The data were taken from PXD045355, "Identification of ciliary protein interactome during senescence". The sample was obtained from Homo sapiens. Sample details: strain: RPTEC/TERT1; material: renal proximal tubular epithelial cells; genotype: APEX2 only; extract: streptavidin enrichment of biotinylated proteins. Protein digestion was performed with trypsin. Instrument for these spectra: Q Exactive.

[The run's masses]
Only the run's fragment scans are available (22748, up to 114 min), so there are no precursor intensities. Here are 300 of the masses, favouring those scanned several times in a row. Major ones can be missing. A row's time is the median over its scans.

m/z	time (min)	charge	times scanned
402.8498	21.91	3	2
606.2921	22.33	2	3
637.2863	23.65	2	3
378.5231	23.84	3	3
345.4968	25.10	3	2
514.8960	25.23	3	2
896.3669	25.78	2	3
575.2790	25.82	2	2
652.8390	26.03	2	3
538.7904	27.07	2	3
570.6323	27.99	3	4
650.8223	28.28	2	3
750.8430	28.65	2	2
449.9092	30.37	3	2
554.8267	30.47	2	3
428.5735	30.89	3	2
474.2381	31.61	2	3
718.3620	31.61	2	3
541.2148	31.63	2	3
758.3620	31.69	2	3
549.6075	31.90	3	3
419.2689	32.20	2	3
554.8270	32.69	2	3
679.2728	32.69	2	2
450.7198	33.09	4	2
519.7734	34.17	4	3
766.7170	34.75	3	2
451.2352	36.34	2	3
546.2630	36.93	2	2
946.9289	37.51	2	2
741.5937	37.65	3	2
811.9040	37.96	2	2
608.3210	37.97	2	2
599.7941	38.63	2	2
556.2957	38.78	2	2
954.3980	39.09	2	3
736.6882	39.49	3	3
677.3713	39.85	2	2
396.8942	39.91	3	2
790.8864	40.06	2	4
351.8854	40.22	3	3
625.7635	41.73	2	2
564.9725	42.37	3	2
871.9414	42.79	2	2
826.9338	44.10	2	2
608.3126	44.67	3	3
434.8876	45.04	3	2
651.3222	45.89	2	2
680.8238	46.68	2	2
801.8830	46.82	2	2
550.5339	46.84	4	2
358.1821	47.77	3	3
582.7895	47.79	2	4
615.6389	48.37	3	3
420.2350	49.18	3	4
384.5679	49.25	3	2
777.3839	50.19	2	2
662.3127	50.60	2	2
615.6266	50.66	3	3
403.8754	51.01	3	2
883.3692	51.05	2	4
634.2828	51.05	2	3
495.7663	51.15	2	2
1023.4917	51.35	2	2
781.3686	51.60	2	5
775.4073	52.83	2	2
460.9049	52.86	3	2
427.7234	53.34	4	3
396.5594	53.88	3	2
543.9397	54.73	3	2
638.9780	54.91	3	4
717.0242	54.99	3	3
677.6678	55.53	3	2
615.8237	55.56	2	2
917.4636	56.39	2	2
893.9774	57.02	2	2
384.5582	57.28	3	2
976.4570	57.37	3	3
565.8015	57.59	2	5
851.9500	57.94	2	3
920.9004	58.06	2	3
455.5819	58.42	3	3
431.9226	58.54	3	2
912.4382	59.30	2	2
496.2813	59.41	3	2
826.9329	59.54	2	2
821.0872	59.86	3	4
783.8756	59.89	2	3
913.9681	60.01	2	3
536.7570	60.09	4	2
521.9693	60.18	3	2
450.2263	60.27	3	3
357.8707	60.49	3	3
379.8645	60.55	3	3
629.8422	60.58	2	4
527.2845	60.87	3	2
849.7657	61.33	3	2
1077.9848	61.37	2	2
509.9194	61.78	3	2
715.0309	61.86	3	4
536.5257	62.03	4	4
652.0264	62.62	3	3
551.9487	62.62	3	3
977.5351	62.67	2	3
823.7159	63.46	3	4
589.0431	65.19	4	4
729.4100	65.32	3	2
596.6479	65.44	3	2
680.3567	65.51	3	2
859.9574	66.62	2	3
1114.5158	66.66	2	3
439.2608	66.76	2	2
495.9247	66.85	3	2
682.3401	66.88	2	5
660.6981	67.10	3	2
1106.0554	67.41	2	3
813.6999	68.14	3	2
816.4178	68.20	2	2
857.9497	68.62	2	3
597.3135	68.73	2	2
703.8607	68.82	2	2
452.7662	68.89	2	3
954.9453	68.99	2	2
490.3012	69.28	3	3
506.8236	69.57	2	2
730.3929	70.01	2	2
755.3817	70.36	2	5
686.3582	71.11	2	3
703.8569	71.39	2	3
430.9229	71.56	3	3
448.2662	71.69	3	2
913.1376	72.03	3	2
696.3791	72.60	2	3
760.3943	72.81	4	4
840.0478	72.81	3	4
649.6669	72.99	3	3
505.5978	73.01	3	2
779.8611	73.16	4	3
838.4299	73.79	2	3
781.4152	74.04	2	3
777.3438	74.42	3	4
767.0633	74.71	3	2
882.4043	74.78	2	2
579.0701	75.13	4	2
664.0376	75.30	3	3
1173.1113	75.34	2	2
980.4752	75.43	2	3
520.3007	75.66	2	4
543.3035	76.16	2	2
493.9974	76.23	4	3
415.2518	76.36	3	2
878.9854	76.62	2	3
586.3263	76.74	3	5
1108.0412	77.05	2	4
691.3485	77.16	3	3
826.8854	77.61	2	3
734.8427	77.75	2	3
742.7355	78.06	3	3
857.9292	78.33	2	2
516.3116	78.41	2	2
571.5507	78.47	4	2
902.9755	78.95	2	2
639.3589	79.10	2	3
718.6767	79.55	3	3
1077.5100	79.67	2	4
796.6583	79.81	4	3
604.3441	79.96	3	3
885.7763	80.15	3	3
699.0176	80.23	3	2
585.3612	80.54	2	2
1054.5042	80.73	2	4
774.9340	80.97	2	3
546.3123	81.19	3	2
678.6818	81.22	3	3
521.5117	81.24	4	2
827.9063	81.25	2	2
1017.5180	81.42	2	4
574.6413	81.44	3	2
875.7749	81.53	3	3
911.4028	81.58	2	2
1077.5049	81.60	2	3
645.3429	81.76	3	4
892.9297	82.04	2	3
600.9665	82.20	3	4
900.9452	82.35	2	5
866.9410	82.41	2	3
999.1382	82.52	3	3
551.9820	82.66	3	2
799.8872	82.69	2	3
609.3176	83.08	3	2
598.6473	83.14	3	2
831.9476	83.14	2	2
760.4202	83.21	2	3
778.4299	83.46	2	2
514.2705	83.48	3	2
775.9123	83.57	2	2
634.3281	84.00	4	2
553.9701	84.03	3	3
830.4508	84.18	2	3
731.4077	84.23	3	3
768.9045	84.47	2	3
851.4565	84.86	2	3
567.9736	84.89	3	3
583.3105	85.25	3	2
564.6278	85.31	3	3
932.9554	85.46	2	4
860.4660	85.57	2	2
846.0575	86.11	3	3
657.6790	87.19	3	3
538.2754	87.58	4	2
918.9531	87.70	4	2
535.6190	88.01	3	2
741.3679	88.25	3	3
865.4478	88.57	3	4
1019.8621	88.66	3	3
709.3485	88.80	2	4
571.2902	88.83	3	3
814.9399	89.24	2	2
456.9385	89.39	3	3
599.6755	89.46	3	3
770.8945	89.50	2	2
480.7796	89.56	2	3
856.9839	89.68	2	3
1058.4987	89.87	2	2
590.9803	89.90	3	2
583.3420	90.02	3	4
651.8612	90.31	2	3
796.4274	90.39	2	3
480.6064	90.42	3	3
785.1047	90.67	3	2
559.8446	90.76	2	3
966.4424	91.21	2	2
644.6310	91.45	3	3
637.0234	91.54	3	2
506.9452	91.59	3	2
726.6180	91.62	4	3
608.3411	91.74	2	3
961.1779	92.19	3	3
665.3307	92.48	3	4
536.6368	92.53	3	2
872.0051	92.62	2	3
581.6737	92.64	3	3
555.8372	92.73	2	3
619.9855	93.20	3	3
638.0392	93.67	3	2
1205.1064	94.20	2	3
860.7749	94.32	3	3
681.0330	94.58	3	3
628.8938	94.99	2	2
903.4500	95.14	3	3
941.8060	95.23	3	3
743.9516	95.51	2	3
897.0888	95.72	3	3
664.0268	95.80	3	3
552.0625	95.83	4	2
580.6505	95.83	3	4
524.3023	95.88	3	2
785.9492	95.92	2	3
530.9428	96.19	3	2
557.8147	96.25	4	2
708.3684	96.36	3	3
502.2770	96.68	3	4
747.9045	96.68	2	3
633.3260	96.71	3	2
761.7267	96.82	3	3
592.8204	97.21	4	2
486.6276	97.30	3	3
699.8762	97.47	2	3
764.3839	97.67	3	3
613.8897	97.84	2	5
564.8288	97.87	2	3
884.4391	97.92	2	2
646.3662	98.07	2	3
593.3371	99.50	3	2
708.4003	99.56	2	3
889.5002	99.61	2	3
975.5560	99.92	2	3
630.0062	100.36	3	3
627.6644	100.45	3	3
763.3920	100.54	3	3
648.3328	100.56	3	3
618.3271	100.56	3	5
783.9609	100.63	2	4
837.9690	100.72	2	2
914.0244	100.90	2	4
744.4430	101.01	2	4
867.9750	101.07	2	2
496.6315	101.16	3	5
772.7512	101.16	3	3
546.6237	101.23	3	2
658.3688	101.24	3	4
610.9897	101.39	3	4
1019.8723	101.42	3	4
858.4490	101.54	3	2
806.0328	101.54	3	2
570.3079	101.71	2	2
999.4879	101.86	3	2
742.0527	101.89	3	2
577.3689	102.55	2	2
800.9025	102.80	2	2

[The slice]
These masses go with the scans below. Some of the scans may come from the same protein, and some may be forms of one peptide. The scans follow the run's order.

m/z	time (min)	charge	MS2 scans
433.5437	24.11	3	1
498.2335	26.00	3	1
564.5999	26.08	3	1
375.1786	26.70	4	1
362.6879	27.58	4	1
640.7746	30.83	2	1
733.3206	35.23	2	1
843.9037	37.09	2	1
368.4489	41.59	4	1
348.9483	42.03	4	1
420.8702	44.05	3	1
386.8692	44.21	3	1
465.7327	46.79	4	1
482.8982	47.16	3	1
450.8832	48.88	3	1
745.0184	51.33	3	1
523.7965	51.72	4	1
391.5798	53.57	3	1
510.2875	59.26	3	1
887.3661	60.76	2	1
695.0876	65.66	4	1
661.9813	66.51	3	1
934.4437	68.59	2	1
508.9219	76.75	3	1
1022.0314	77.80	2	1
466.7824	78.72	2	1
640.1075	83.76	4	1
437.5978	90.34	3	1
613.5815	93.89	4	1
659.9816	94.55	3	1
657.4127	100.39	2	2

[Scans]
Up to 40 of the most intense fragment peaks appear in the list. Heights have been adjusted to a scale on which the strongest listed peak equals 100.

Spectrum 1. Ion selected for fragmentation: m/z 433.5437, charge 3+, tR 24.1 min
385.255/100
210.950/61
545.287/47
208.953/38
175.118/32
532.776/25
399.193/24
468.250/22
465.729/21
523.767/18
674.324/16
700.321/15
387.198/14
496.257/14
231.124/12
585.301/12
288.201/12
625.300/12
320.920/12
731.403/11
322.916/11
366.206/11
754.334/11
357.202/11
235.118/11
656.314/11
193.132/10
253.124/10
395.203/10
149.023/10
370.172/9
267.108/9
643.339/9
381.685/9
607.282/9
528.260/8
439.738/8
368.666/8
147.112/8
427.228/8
Assignments: 175.12 = y1 +R | 288.20 = y2 +L | 385.26 = y3 +P | 193.13 = y3(2+) | 545.29 = y4 +C(cam) | 674.32 = y5 +E | 395.20 = b3 +KHE | 625.30 = b5 +ET | 754.33 = b6 +E | 528.26 = y4-17 | 656.31 = y5-18 | 607.28 = b5-18 | 368.67 = b6-18(2+) | 267.11 = int HE
Call: KHEETEC(cam)PLR [firm]
Source protein: TRAF-type zinc finger domain-containing protein 1 (TRAFD1, O14545)

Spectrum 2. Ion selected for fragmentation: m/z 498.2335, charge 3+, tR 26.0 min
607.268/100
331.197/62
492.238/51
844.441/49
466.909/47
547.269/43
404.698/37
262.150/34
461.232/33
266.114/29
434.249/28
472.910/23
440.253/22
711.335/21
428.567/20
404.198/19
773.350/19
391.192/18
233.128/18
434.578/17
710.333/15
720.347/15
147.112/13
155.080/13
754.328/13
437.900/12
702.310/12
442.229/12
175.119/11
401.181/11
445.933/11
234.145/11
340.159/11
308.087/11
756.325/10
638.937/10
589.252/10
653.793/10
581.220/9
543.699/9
Assignments: 175.12 = y1 +R | 262.15 = y2 +S | 391.19 = y3 +E | 492.24 = y4 +T | 607.27 = y5 +D | 720.35 = y6 +I | 702.31 = b6 | 773.35 = b7 +A | 589.25 = y5-18 | 340.16 = b3-17 | 756.33 = b7-17
Call: NNKSEEAIDTESR [firm]
Source protein: Spindle and kinetochore-associated protein 3 (SKA3, Q8IX90)

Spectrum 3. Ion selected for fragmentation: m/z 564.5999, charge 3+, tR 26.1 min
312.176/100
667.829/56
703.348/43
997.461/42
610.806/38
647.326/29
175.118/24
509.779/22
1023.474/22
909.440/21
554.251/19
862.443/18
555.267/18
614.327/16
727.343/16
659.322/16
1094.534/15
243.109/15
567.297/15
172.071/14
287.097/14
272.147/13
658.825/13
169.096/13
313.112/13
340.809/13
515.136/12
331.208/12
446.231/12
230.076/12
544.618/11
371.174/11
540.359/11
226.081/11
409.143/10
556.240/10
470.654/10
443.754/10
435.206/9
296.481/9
Assignments: 175.12 = y1 +R | 312.18 = y2 +H | 555.27 = y4 +QD | 862.44 = y7 +PPL | 509.78 = y8(2+) +R | 567.30 = y9(2+) +D | 610.81 = y10(2+) +S | 667.83 = y11(2+) +N | 703.35 = y12(2+) +A | 172.07 = b3 +GGG | 287.10 = b4 +D | 658.83 = y11-18(2+) | 659.32 = y11-17(2+) | 230.08 = int GGD
Call: GGGDANSDRPPLQDHR [firm]
Source protein: RNA polymerase II-associated protein 1 (RPAP1, Q9BWH6)

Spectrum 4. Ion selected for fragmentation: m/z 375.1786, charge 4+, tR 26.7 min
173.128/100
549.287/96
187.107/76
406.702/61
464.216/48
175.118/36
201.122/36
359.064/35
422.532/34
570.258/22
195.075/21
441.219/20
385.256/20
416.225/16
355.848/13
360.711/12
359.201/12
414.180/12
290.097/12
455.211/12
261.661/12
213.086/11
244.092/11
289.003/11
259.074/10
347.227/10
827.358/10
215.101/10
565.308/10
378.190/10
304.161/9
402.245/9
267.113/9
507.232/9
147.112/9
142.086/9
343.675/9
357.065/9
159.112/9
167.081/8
Assignments: 175.12 = y1 +R | 304.16 = y2 +E | 441.22 = y3 +H | 570.26 = y4 +E | 378.19 = y6(2+) +GK | 406.70 = y7(2+) +G | 464.22 = y8(2+) +D | 215.10 = b2 +DV | 455.21 = y8-18(2+) | 187.11 = a2
Call: DVQDLDGGKEHER [firm]
Source protein: RUN and FYVE domain-containing protein 1 (RUFY1, Q96T51)

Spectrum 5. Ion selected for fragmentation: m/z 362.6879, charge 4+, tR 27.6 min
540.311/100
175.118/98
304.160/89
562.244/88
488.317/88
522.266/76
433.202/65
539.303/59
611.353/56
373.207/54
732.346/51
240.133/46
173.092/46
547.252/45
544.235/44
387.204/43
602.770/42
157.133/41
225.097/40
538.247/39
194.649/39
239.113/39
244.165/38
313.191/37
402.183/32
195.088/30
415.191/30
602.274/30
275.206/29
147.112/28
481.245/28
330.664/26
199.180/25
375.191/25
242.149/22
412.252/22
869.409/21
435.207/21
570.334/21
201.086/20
Assignments: 175.12 = y1 +R | 304.16 = y2 +E | 433.20 = y3 +E | 562.24 = y4 +E | 732.35 = y6 +GI | 869.41 = y7 +H | 435.21 = y7(2+) | 547.25 = y9(2+) +HS | 387.20 = b7(2+) | 415.19 = y3-18 | 544.24 = y4-18 | 538.25 = y9-18(2+) | 602.27 = y10-18(2+) | 602.77 = y10-17(2+) | 199.18 = a2 | 195.09 = int HG | 225.10 = int HS | 242.15 = int LQ
Call: ILQHSHGIEEER [firm]
Source protein: Rho guanine nucleotide exchange factor 2 (ARHGEF2, Q92974)

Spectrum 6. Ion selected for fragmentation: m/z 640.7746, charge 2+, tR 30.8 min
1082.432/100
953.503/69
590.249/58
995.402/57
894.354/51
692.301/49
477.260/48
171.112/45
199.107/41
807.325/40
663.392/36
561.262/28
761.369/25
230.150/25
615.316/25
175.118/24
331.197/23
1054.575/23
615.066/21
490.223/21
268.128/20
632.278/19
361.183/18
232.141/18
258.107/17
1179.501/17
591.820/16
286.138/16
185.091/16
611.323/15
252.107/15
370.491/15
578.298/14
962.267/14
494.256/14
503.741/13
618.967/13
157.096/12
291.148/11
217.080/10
Assignments: 175.12 = y1 +R | 232.14 = y2 +G | 361.18 = y3 +E | 490.22 = y4 +E | 561.26 = y5 +A | 692.30 = y6 +M | 807.33 = y7 +D | 894.35 = y8 +S | 995.40 = y9 +T | 1082.43 = y10 +S | 1179.50 = y11 +P | 590.25 = y11(2+) | 199.11 = b2 +TP | 286.14 = b3 +S | 268.13 = b3-18 | 171.11 = a2 | 157.10 = int PS-28 | 185.09 = int PS
Call: TPSTSDMAEEGR [firm]
Source protein: Nck-associated protein 5-like (NCKAP5L, Q9HCH0)

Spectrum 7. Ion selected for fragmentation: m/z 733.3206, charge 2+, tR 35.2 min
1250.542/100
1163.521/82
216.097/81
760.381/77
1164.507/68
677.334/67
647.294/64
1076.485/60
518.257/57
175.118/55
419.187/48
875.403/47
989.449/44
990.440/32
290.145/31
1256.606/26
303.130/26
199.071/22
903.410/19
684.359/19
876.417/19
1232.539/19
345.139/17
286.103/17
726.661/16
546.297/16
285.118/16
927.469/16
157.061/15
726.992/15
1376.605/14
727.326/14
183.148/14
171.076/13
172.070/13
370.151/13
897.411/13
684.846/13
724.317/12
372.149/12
Assignments: 175.12 = y1 +R | 290.15 = y2 +D | 419.19 = y3 +E | 518.26 = y4 +V | 647.29 = y5 +E | 760.38 = y6 +L | 875.40 = y7 +D | 989.45 = y8 +N | 1076.49 = y9 +S | 1163.52 = y10 +S | 1250.54 = y11 +S | 216.10 = b2 +TN | 303.13 = b3 +S | 1232.54 = y11-18 | 199.07 = b2-17 | 285.12 = b3-18 | 286.10 = b3-17 | 372.15 = b4-18 | 724.32 = p-18(2+)
Call: TNSSSNDLEVEDR [firm]
Source protein: Spindle and kinetochore-associated protein 3 (SKA3, Q8IX90)

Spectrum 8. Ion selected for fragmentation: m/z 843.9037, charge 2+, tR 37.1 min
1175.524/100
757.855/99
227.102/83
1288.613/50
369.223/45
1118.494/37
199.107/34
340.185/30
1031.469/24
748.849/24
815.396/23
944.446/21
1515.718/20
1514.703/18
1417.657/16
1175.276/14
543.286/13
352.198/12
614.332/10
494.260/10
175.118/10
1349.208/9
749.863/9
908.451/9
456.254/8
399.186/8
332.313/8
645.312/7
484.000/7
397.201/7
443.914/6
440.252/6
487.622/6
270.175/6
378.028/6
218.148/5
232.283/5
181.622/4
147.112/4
Assignments: 175.12 = y1 +R | 369.22 = y3 +PP | 456.25 = y4 +S | 543.29 = y5 +S | 815.40 = y8 +NSA | 944.45 = y9 +E | 1031.47 = y10 +S | 1118.49 = y11 +S | 1175.52 = y12 +G | 1288.61 = y13 +L | 1417.66 = y14 +E | 1514.70 = y15 +P | 757.86 = y15(2+) | 399.19 = b4 | 352.20 = y3-17 | 748.85 = y15-18(2+) | 494.26 = b5-18 | 199.11 = int TP | 227.10 = int PE | 340.19 = int PEL | 1515.72 = y15 M+1
Call: ATPELGSSENSASSPPR [firm]
Source protein: Fanconi anemia group J protein (BRIP1, Q9BX63)

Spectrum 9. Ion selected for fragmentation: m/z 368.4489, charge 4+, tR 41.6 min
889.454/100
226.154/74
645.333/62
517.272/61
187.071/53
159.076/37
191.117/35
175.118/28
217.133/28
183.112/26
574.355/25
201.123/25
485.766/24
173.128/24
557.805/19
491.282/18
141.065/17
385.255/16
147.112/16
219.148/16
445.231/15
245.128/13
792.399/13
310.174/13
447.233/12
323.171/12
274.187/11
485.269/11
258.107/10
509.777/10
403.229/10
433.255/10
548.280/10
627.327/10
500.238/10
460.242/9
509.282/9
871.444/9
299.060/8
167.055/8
Assignments: 147.11 = y1 +K | 310.17 = y2 +Y | 447.23 = y3 +H | 548.28 = y4 +T | 645.33 = y5 +P | 323.17 = y5(2+) | 792.40 = y6 +F | 889.45 = y7 +P | 445.23 = y7(2+) | 509.28 = y8(2+) +K | 557.81 = y9(2+) +P | 258.11 = b3 +AGE | 627.33 = y5-18 | 871.44 = y7-18
Call: AGEVPKPFPTHYK [firm]
Source protein: Poly(ADP-ribose) glycohydrolase (PARG, Q86W56)

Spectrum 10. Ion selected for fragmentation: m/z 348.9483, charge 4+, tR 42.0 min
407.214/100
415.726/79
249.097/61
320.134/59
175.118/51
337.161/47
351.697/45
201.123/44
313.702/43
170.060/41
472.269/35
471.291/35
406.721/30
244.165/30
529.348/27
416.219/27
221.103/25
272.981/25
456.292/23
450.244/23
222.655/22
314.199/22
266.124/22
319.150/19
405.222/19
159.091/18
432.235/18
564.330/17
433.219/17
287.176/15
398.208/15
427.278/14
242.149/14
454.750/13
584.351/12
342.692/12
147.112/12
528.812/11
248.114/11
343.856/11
Assignments: 175.12 = y1 +R | 222.66 = y3(2+) +LR | 287.18 = y4(2+) +E | 351.70 = y5(2+) +E | 415.73 = y6(2+) +Q | 472.27 = y7(2+) +L | 528.81 = y8(2+) +L | 564.33 = y9(2+) +A | 266.12 = b2 +QH | 337.16 = b3 +A | 450.24 = b4 +L | 427.28 = y3-17 | 342.69 = y5-18(2+) | 406.72 = y6-18(2+) | 407.21 = y6-17(2+) | 248.11 = b2-18 | 249.10 = b2-17 | 319.15 = b3-18 | 320.13 = b3-17 | 432.24 = b4-18 | 433.22 = b4-17 | 242.15 = int LQ
Call: QHALLQEELRR [firm]
Source protein: Rho guanine nucleotide exchange factor 2 (ARHGEF2, Q92974)

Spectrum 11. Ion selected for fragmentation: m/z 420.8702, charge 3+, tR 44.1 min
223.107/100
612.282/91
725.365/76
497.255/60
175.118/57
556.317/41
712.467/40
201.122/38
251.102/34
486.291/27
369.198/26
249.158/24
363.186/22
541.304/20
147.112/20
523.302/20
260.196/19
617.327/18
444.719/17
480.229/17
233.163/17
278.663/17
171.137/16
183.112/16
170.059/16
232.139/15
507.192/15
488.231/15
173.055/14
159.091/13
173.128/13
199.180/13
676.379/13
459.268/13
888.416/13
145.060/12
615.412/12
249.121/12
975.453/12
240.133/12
Assignments: 175.12 = y1 +R | 369.20 = y3 +GH | 497.26 = y4 +Q | 612.28 = y5 +D | 725.37 = y6 +L | 363.19 = y6(2+) | 444.72 = y7(2+) +Y | 975.45 = y8 +S | 488.23 = y8(2+) | 173.06 = b2 +GD | 480.23 = y4-17 | 145.06 = a2 | 173.13 = int LS-28 | 183.11 = int LS-18 | 201.12 = int LS | 223.11 = int SY-28 | 251.10 = int SY
Call: GDLSYLDQGHR [firm]
Source protein: Rho GTPase-activating protein 35 (ARHGAP35, Q9NRY4)

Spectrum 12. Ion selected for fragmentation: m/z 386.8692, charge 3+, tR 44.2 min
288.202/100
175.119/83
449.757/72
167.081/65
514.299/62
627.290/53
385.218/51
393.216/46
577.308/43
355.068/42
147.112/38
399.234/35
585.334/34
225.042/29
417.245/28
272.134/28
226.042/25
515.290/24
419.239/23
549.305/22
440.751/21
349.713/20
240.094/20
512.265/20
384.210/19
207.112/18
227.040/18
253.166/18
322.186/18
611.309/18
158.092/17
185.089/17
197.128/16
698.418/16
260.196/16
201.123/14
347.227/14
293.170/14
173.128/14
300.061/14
Assignments: 175.12 = y1 +R | 288.20 = y2 +L | 417.25 = y3 +E | 514.30 = y4 +P | 393.22 = y6(2+) +RD | 449.76 = y7(2+) +L | 158.09 = y1-17 | 399.23 = y3-18 | 611.31 = y5-18 | 384.21 = y6-18(2+) | 440.75 = y7-18(2+) | 512.27 = b4-18 | 627.29 = b5-18 | 272.13 = int RD | 385.22 = int LRD
Call: EMLRDPELR [firm]
Source protein: Serine/threonine-protein kinase MRCK beta (CDC42BPB, Q9Y5S2)

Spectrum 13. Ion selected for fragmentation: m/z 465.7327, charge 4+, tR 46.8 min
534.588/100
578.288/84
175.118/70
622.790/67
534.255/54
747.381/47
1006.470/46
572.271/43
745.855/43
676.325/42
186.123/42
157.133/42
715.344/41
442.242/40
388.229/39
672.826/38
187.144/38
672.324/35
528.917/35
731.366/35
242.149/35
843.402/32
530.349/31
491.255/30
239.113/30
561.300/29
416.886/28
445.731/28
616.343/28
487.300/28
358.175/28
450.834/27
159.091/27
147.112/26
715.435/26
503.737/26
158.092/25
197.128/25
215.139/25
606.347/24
Assignments: 175.12 = y1 +R | 491.26 = y4 +STQ | 578.29 = y5 +S | 715.34 = y6 +H | 358.18 = y6(2+) | 843.40 = y7 +Q | 1006.47 = y8 +Y | 503.74 = y8(2+) | 572.27 = y9(2+) +H | 622.79 = y10(2+) +T | 672.32 = y11(2+) +V | 745.86 = y12(2+) +F | 242.15 = b3 +GAI | 616.34 = b6 +QFV | 158.09 = y1-17 | 676.33 = b12-18(2+) | 239.11 = int TH | 672.83 = y11(2+) M+1
Call: GAIQFVTHYQHSSTQR [firm]
Source protein: Protein transport protein Sec23B (SEC23B, Q15437)

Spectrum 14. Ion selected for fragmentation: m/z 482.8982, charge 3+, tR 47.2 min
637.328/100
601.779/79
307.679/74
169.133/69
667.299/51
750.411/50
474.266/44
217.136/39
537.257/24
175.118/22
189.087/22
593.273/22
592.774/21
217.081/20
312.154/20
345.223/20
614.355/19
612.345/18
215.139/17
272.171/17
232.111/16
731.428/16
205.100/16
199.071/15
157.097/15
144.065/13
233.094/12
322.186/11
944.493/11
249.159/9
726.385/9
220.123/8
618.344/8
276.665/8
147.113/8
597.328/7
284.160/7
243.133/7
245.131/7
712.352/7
Assignments: 175.12 = y1 +R | 272.17 = y2 +P | 614.36 = y4 +WR | 307.68 = y4(2+) | 537.26 = y8(2+) | 601.78 = y9(2+) +E | 667.30 = y10(2+) +M | 245.13 = b2 +LM | 597.33 = y4-17 | 712.35 = y5-17 | 592.77 = y9-18(2+) | 217.14 = a2 | 593.27 = y9-18(2+) M+1
Call: LMENTEDWRPR [good]

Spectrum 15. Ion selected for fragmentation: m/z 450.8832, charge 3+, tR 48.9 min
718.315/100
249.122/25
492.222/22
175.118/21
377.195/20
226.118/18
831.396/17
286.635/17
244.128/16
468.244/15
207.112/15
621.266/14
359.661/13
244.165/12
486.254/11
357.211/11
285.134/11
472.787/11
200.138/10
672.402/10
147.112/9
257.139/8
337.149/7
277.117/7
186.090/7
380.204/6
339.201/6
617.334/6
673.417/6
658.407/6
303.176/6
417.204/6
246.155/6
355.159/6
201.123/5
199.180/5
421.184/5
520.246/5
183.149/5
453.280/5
Assignments: 175.12 = y1 +R | 246.16 = y2 +A | 377.20 = y3 +M | 492.22 = y4 +D | 621.27 = y5 +E | 718.32 = y6 +P | 359.66 = y6(2+) | 831.40 = y7 +L | 277.12 = b2 +FE | 249.12 = a2 | 244.13 = int DK | 357.21 = int DKL | 486.25 = int EDKL
Call: FEDKLPEDMAR [firm]
Source protein: Serine/threonine-protein kinase MRCK beta (CDC42BPB, Q9Y5S2)

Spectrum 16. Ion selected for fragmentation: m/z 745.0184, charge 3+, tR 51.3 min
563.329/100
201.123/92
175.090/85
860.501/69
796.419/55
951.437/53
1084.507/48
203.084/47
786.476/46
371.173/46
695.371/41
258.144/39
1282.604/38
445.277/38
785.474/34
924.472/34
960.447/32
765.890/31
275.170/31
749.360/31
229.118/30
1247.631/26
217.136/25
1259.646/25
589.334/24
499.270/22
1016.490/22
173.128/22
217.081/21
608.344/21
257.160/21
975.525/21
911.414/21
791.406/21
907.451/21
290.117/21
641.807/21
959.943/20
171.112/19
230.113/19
Assignments: 275.17 = y2 +QK | 445.28 = y4 +GI | 608.34 = y5 +Y | 695.37 = y6 +S | 796.42 = y7 +T | 924.47 = y8 +Q | 1084.51 = y9 +C(cam) | 1282.60 = y11 +PT | 641.81 = y11(2+) | 203.08 = b2 +AM | 290.12 = b3 +S | 791.41 = b7 | 951.44 = b8 +C(cam) | 257.16 = y2-18 | 258.14 = y2-17 | 907.45 = y8-17 | 175.09 = a2 | 171.11 = int GI | 230.11 = int QT | 371.17 = int PIC(cam) | 499.27 = int KPIC(cam)
Call: AMSYKPIC(cam)PTC(cam)QTSYGIQK [firm]
Source protein: E3 ubiquitin-protein ligase DTX3L (DTX3L, Q8TDB6)

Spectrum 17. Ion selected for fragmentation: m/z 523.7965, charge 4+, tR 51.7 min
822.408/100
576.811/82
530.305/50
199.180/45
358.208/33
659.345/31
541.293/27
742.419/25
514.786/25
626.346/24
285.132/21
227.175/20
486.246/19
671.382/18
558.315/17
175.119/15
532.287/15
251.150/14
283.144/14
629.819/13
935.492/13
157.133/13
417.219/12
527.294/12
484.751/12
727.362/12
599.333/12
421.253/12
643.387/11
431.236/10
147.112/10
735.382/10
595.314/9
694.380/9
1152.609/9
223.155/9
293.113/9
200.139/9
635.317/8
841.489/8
Assignments: 147.11 = y1 +K | 358.21 = y3 +PN | 671.38 = y6 +NAK | 742.42 = y7 +A | 841.49 = y8 +V | 251.15 = b2 +HL | 421.25 = b4 +AV | 558.32 = b5 +H | 484.75 = b9(2+) | 541.29 = b10(2+) +L | 1152.61 = b11 +A | 576.81 = b11(2+) | 626.35 = b12(2+) +V | 532.29 = b10-18(2+) | 223.16 = a2 | 431.24 = int VHPP
Call: HLAVHPPESLAVVANAKPNK [firm]
Source protein: Rho guanine nucleotide exchange factor 10 (ARHGEF10, O15013)

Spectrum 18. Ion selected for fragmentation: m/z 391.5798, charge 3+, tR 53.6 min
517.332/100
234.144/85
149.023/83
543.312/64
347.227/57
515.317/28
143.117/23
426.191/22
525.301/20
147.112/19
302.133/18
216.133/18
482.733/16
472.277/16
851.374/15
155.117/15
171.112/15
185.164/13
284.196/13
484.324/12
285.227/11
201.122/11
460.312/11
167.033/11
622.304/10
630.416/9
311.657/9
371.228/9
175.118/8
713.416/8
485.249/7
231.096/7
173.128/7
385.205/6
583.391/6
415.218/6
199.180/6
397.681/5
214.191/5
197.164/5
Assignments: 147.11 = y1 +K | 234.14 = y2 +S | 347.23 = y3 +I | 460.31 = y4 +I | 517.33 = y5 +G | 630.42 = y6 +I | 472.28 = b4 | 543.31 = b5 +A | 713.42 = b7 +IG | 216.13 = y2-18 | 525.30 = b5-18 | 214.19 = a2 | 515.32 = a5 | 143.12 = int IG-28 | 171.11 = int IG | 173.13 = int IS-28 | 201.12 = int IS | 231.10 = int TE | 284.20 = int IGI | 302.13 = int TEA | 371.23 = int GIIS | 415.22 = int ITEA
Call: KITEAIGIISK [firm]
Source protein: Condensin complex subunit 1 (NCAPD2, Q15021)

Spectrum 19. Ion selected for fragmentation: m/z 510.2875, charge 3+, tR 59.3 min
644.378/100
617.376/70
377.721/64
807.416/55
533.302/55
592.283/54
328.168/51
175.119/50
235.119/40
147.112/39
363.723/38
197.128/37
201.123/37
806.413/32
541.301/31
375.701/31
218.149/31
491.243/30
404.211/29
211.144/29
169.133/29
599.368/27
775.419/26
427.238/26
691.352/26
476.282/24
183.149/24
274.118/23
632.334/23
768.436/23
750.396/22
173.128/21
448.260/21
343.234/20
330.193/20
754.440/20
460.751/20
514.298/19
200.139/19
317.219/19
Assignments: 147.11 = y1 +K | 218.15 = y2 +A | 317.22 = y3 +V | 448.26 = y4 +M | 644.38 = y6 +PV | 775.42 = y7 +M | 235.12 = b2 +HP | 617.38 = b6 | 754.44 = b7 +H | 377.72 = b7(2+) | 541.30 = b10(2+) +MPV | 200.14 = y2-18 | 201.12 = y2-17 | 330.19 = b3-18 | 599.37 = b6-18 | 169.13 = int PV-28 | 183.15 = int PL-28 | 197.13 = int PV | 211.14 = int PL | 328.17 = int MPV | 427.24 = int PVMV
Call: HPLLVGHMPVMVAK [firm]
Source protein: Rho guanine nucleotide exchange factor 10 (ARHGEF10, O15013)

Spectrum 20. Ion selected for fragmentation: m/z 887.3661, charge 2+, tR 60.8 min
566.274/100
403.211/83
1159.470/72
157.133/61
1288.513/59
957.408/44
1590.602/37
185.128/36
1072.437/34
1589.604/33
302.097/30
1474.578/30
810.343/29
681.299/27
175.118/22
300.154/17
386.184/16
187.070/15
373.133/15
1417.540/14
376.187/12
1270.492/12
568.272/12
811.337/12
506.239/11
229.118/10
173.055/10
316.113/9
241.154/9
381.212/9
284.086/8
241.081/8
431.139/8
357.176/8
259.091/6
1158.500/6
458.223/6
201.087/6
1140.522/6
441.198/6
Assignments: 175.12 = y1 +R | 403.21 = y3 +PM | 566.27 = y4 +Y | 681.30 = y5 +D | 810.34 = y6 +E | 957.41 = y7 +F | 1072.44 = y8 +D | 1159.47 = y9 +S | 1288.51 = y10 +E | 1474.58 = y12 +GE | 1589.60 = y13 +D | 185.13 = b2 +AL | 300.15 = b3 +D | 357.18 = b4 +G | 386.18 = y3-17 | 1270.49 = y10-18 | 157.13 = a2 | 173.06 = int DG | 187.07 = int GE | 229.12 = int LD | 241.08 = int EE-18 | 259.09 = int EE | 284.09 = int DGE-18 | 302.10 = int DGE | 316.11 = int GEE | 431.14 = int DGEE | 1590.60 = y13 M+1
Call: ALDGEESDFEDYPMR [firm]
Source protein: Spindle and kinetochore-associated protein 3 (SKA3, Q8IX90)

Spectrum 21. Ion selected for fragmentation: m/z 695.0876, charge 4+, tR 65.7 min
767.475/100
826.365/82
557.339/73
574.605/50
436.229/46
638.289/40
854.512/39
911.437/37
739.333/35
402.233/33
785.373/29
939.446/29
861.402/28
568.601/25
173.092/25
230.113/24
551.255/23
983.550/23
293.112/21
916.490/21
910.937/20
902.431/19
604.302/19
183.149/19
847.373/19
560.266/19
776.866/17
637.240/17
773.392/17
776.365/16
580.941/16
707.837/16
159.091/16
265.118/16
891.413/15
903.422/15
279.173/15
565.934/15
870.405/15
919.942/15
Assignments: 436.23 = y4 | 551.26 = y5 +D | 638.29 = y6 +S | 739.33 = y7 +T | 826.37 = y8 +S | 939.45 = y9 +L | 773.39 = b7 | 902.43 = b8 +E | 707.84 = b12(2+) | 776.37 = b13(2+) +H | 870.41 = b15(2+) +TS | 919.94 = b16(2+) +V | 861.40 = b15-18(2+) | 910.94 = b16-18(2+) | 911.44 = b16-17(2+) | 776.87 = b13(2+) M+1
Call: FVRPSADEFHLDHTSVLSTSDFGGR [good]
Source protein: Rho GTPase-activating protein 35 (ARHGAP35, Q9NRY4)

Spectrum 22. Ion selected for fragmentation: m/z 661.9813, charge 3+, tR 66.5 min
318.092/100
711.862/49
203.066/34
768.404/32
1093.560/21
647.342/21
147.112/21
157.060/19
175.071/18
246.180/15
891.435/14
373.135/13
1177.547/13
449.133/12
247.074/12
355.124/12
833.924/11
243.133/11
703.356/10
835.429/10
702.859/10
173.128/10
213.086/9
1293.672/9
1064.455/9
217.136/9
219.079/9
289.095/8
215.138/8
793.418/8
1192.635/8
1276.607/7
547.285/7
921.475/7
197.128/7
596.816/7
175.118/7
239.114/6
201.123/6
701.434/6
Assignments: 147.11 = y1 +K | 246.18 = y2 +V | 701.43 = y6 | 1093.56 = y9 +YND | 547.29 = y9(2+) | 1192.64 = y10 +V | 596.82 = y10(2+) | 1293.67 = y11 +T | 647.34 = y11(2+) | 711.86 = y12(2+) +E | 768.40 = y13(2+) +I | 833.92 = y14(2+) +M | 891.44 = y15(2+) +D | 203.07 = b2 +SD | 318.09 = b3 +D | 449.13 = b4 +M | 702.86 = y12-18(2+) | 703.36 = y12-17(2+) | 175.07 = a2 | 173.13 = int TV-28 | 201.12 = int TV | 215.14 = int IE-28 | 219.08 = int DM-28 | 243.13 = int IE | 247.07 = int DM
Call: SDDMIETVYNDRGEIVK [firm]
Source protein: Rho guanine nucleotide exchange factor 10 (ARHGEF10, O15013)

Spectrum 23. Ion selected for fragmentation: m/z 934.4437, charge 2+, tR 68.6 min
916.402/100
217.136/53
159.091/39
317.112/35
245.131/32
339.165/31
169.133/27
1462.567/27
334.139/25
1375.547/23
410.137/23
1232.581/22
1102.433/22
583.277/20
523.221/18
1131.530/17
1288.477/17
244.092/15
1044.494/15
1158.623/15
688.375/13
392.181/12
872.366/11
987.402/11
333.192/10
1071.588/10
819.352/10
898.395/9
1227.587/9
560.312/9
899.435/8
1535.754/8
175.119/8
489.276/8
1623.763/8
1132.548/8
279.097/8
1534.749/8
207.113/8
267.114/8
Assignments: 334.14 = y2 +WE | 819.35 = y7 | 916.40 = y8 +P | 1044.49 = y9 +K | 1131.53 = y10 +S | 1232.58 = y11 +T | 1623.76 = y14 +YDL | 245.13 = b2 +IM | 523.22 = b4 +YD | 1534.75 = b14 | 898.40 = y8-18 | 217.14 = a2 | 279.10 = int YD | 392.18 = int YDL | 410.14 = int MYD | 159.09 = immonium W | 1535.75 = b14 M+1
Call: IMYDLTSKPPGTTEWE [firm]
Source protein: GMP synthase [glutamine-hydrolyzing] (GMPS, P49915)

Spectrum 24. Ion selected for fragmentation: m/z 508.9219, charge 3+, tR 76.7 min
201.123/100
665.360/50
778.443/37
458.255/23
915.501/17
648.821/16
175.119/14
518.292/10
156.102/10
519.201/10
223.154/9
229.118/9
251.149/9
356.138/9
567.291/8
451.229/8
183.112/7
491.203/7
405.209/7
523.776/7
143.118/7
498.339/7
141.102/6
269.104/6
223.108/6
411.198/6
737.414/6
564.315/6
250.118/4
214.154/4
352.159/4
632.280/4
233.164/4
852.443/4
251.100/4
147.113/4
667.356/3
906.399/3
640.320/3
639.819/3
Assignments: 175.12 = y1 +R | 405.21 = y3 +TE | 518.29 = y4 +L | 665.36 = y5 +F | 778.44 = y6 +I | 915.50 = y7 +H | 458.26 = y7(2+) | 523.78 = y8(2+) +M | 567.29 = y9(2+) +S | 648.82 = y10(2+) +Y | 229.12 = b2 +DI | 639.82 = y10-18(2+) | 201.12 = a2 | 223.11 = int YS-28 | 223.15 = int HI-28 | 251.10 = int YS | 251.15 = int HI | 269.10 = int MH | 356.14 = int SMH | 519.20 = int YSMH | 640.32 = y10-18(2+) M+1
Call: DIYSMHIFLTER [firm]
Source protein: Poly(ADP-ribose) glycohydrolase (PARG, Q86W56)

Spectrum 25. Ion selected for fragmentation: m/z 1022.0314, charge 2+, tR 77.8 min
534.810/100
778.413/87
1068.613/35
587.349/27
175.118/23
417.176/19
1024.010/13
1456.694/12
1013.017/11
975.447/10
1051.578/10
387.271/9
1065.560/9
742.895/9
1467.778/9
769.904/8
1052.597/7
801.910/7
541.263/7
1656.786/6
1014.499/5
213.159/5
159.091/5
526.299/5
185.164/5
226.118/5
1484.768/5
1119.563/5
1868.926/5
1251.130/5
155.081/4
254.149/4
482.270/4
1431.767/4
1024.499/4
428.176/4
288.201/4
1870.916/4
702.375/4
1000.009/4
Assignments: 175.12 = y1 +R | 288.20 = y2 +L | 387.27 = y3 +V | 587.35 = y5 +AE | 702.38 = y6 +D | 1068.61 = y9 +PLR | 534.81 = y9(2+) | 1484.77 = y13 | 742.90 = y13(2+) | 778.41 = y14(2+) +A | 975.45 = b10 | 1456.69 = b14 | 1656.79 = b16 +AE | 1868.93 = b18 +VL | 1051.58 = y9-17 | 526.30 = y9-17(2+) | 769.90 = y14-17(2+) | 254.15 = b3-18 | 541.26 = b6-18 | 1013.02 = p-18(2+) | 155.08 = int PG | 185.16 = int VL-28 | 213.16 = int VL | 226.12 = int APG | 417.18 = int PGFD | 482.27 = int DPLR
Call: GTITDAPGFDPLRDAEVLR [good]
Source protein: Annexin A11 (ANXA11, P50995)

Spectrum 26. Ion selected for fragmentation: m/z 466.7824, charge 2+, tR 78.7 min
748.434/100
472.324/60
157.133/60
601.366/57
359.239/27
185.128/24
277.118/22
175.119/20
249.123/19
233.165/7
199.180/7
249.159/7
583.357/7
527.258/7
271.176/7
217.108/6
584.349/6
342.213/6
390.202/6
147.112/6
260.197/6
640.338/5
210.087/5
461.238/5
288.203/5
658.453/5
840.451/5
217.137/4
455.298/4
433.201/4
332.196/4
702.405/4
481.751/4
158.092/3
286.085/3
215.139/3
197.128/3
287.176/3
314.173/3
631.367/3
Assignments: 175.12 = y1 +R | 288.20 = y2 +L | 359.24 = y3 +A | 472.32 = y4 +I | 601.37 = y5 +E | 748.43 = y6 +F | 185.13 = b2 +AL | 332.20 = b3 +F | 461.24 = b4 +E | 158.09 = y1-17 | 271.18 = y2-17 | 342.21 = y3-17 | 455.30 = y4-17 | 583.36 = y5-18 | 157.13 = a2 | 249.12 = int FE-28 | 277.12 = int FE | 314.17 = int EIA | 390.20 = int LFE
Call: ALFEIALR [firm]
Source protein: Activating signal cointegrator 1 complex subunit 3 (ASCC3, Q8N3C0)

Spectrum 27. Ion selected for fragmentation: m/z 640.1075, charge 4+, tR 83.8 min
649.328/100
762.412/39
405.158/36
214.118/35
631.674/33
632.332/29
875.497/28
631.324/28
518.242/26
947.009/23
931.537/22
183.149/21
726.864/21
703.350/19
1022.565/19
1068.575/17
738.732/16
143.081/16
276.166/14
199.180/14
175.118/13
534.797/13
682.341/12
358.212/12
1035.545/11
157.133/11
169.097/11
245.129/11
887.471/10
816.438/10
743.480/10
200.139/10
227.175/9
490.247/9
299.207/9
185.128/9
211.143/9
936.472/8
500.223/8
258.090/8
Assignments: 175.12 = y1 +R | 743.48 = y7 | 931.54 = y9 +GM | 534.80 = y10(2+) +H | 947.01 = y18(2+) | 631.67 = y18(3+) | 143.08 = b2 +AA | 214.12 = b3 +A | 1035.55 = b21(2+)
Call: AAALQPLPATHAALYHGMALALLSR [good]
Source protein: RNA polymerase II-associated protein 1 (RPAP1, Q9BWH6)

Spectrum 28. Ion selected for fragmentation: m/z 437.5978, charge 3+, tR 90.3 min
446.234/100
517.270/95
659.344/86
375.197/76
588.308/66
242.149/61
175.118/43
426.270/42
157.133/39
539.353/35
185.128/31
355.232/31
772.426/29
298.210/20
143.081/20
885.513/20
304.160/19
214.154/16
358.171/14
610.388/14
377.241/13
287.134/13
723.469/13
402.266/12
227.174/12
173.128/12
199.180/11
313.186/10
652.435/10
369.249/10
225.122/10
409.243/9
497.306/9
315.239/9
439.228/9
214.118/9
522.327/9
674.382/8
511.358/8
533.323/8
Assignments: 175.12 = y1 +R | 304.16 = y2 +E | 375.20 = y3 +A | 446.23 = y4 +A | 517.27 = y5 +A | 588.31 = y6 +A | 659.34 = y7 +A | 772.43 = y8 +L | 885.51 = y9 +I | 185.13 = b2 +AL | 298.21 = b3 +I | 426.27 = b4 +Q | 539.35 = b5 +I | 652.44 = b6 +L | 723.47 = b7 +A | 287.13 = y2-17 | 358.17 = y3-17 | 409.24 = b4-17 | 522.33 = b5-17 | 157.13 = a2 | 511.36 = a5 | 143.08 = int AA | 199.18 = int LI-28 | 214.12 = int AAA | 214.15 = int IQ-28 | 227.17 = int LI | 242.15 = int IQ | 355.23 = int LIQ | 369.25 = int ILAA
Call: ALIQILAAAAAER [firm]
Source protein: Poly(ADP-ribose) glycohydrolase (PARG, Q86W56)

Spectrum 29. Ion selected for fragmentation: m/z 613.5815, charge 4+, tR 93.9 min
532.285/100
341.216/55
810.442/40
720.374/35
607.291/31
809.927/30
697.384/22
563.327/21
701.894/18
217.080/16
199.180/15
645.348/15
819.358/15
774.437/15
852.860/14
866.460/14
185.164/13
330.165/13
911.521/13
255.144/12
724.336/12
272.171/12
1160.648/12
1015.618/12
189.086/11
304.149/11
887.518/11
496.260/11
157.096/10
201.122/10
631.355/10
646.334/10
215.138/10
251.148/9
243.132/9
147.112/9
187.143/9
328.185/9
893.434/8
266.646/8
Assignments: 147.11 = y1 +K | 646.33 = y5 | 774.44 = y6 +K | 887.52 = y7 +I | 1160.65 = y10 +SSV | 645.35 = y11(2+) +E | 701.89 = y12(2+) +L | 809.93 = y14(2+) +SE | 866.46 = y15(2+) +I | 251.15 = b2 +LH | 607.29 = b5 +NNQ | 304.15 = b5(2+) | 720.37 = b6 +L | 330.17 = int ISE
Call: LHNNQLISELESSVIKLEEQK [firm]
Source protein: Cytospin-B (SPECC1, Q5M775)

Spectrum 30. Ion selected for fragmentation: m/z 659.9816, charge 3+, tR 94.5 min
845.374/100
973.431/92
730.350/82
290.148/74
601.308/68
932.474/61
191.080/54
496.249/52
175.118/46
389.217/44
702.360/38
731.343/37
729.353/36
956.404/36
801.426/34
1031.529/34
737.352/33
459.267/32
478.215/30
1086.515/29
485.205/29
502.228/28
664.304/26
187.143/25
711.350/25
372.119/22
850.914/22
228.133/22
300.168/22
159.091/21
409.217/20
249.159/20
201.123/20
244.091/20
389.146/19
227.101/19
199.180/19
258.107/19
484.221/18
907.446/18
Assignments: 175.12 = y1 +R | 409.22 = y3 +FS | 496.25 = y4 +S | 730.35 = y6 +AY | 845.37 = y7 +D | 973.43 = y8 +Q | 1086.52 = y9 +L | 258.11 = b2 +QE | 389.15 = b3 +M | 502.23 = b4 +L | 729.35 = b6 +VQ | 956.40 = y8-17 | 478.22 = y8-18(2+) | 372.12 = b3-17 | 484.22 = b4-18 | 485.21 = b4-17 | 711.35 = b6-18 | 228.13 = int VQ | 244.09 = int QD
Call: QEMLVQYLQDAYSFSR [firm]
Source protein: Condensin complex subunit 1 (NCAPD2, Q15021)

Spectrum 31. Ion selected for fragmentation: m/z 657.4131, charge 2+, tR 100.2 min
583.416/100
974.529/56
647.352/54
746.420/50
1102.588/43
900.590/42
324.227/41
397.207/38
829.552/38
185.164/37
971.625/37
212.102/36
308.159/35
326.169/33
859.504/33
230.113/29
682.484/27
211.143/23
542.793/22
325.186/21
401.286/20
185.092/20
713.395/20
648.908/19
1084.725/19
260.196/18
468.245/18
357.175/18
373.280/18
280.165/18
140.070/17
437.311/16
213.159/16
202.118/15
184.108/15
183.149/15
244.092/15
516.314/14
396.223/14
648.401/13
Assignments: 260.20 = y2 +LK | 373.28 = y3 +L | 583.42 = y5 +PL | 682.48 = y6 +V | 829.55 = y7 +F | 900.59 = y8 +A | 971.63 = y9 +A | 230.11 = b2 +QT | 212.10 = b2-18 | 325.19 = b3-18 | 326.17 = b3-17 | 396.22 = b4-18 | 397.21 = b4-17 | 468.25 = b5-17 | 713.40 = b7-18 | 202.12 = a2 | 648.40 = p-18(2+) | 183.15 = int PL-28 | 211.14 = int PL | 324.23 = int PLL | 437.31 = int PLLL | 648.91 = p-18(2+) M+1
Call: QTLAAFVPLLLK [firm]
Source protein: Condensin complex subunit 1 (NCAPD2, Q15021)

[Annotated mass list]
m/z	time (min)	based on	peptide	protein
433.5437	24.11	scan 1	KHEETEC(cam)PLR	TRAFD1
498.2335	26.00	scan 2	NNKSEEAIDTESR	SKA3
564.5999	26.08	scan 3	GGGDANSDRPPLQDHR	RPAP1
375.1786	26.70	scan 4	DVQDLDGGKEHER	RUFY1
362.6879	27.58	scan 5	ILQHSHGIEEER	ARHGEF2
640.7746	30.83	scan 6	TPSTSDMAEEGR	NCKAP5L
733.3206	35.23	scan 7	TNSSSNDLEVEDR	SKA3
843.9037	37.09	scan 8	ATPELGSSENSASSPPR	BRIP1
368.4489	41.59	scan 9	AGEVPKPFPTHYK	PARG
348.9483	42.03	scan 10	QHALLQEELRR	ARHGEF2
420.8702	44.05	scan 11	GDLSYLDQGHR	ARHGAP35
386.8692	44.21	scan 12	EMLRDPELR	CDC42BPB
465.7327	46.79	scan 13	GAIQFVTHYQHSSTQR	SEC23B
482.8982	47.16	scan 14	LMENTEDWRPR	-
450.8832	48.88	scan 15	FEDKLPEDMAR	CDC42BPB
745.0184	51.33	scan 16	AMSYKPIC(cam)PTC(cam)QTSYGIQK	DTX3L
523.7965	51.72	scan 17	HLAVHPPESLAVVANAKPNK	ARHGEF10
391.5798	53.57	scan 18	KITEAIGIISK	NCAPD2
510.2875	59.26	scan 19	HPLLVGHMPVMVAK	ARHGEF10
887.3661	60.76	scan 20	ALDGEESDFEDYPMR	SKA3
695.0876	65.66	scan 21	FVRPSADEFHLDHTSVLSTSDFGGR	ARHGAP35
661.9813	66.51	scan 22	SDDMIETVYNDRGEIVK	ARHGEF10
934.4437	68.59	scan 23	IMYDLTSKPPGTTEWE	GMPS
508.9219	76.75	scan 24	DIYSMHIFLTER	PARG
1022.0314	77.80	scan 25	GTITDAPGFDPLRDAEVLR	ANXA11
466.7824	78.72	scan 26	ALFEIALR	ASCC3
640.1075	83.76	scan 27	AAALQPLPATHAALYHGMALALLSR	RPAP1
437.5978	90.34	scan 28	ALIQILAAAAAER	PARG
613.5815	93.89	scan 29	LHNNQLISELESSVIKLEEQK	SPECC1
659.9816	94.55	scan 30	QEMLVQYLQDAYSFSR	NCAPD2
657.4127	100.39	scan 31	QTLAAFVPLLLK	NCAPD2

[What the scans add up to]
- Scans 2, 7 and 20: 3 peptides of Spindle and kinetochore-associated protein 3 (SKA3, Q8IX90). These scans cover residues 28-42, 245-257 and 315-327 of its 412 residues.
- Scans 3 and 27: 2 peptides of RNA polymerase II-associated protein 1 (RPAP1, Q9BWH6). These scans cover residues 39-54 and 965-989 of its 1393 residues.
- Scans 5 and 10: 2 peptides of Rho guanine nucleotide exchange factor 2 (ARHGEF2, Q92974). These scans cover residues 401-412 and 810-820 of its 986 residues.
- Scans 9, 24 and 28: 3 peptides of Poly(ADP-ribose) glycohydrolase (PARG, Q86W56). These scans cover residues 491-503, 883-895 and 910-921 of its 976 residues.
- Scans 11 and 21: 2 peptides of Rho GTPase-activating protein 35 (ARHGAP35, Q9NRY4). These scans cover residues 42-66 and 1054-1064 of its 1499 residues.
- Scans 12 and 15: 2 peptides of Serine/threonine-protein kinase MRCK beta (CDC42BPB, Q9Y5S2). These scans cover residues 168-178 and 1571-1579 of its 1711 residues.
- Scans 17, 19 and 22: 3 peptides of Rho guanine nucleotide exchange factor 10 (ARHGEF10, O15013). These scans cover residues 644-660, 722-741 and 877-890 of its 1369 residues.
- Scans 18, 30 and 31: 3 peptides of Condensin complex subunit 1 (NCAPD2, Q15021). These scans cover residues 617-643 and 1009-1020 of its 1401 residues.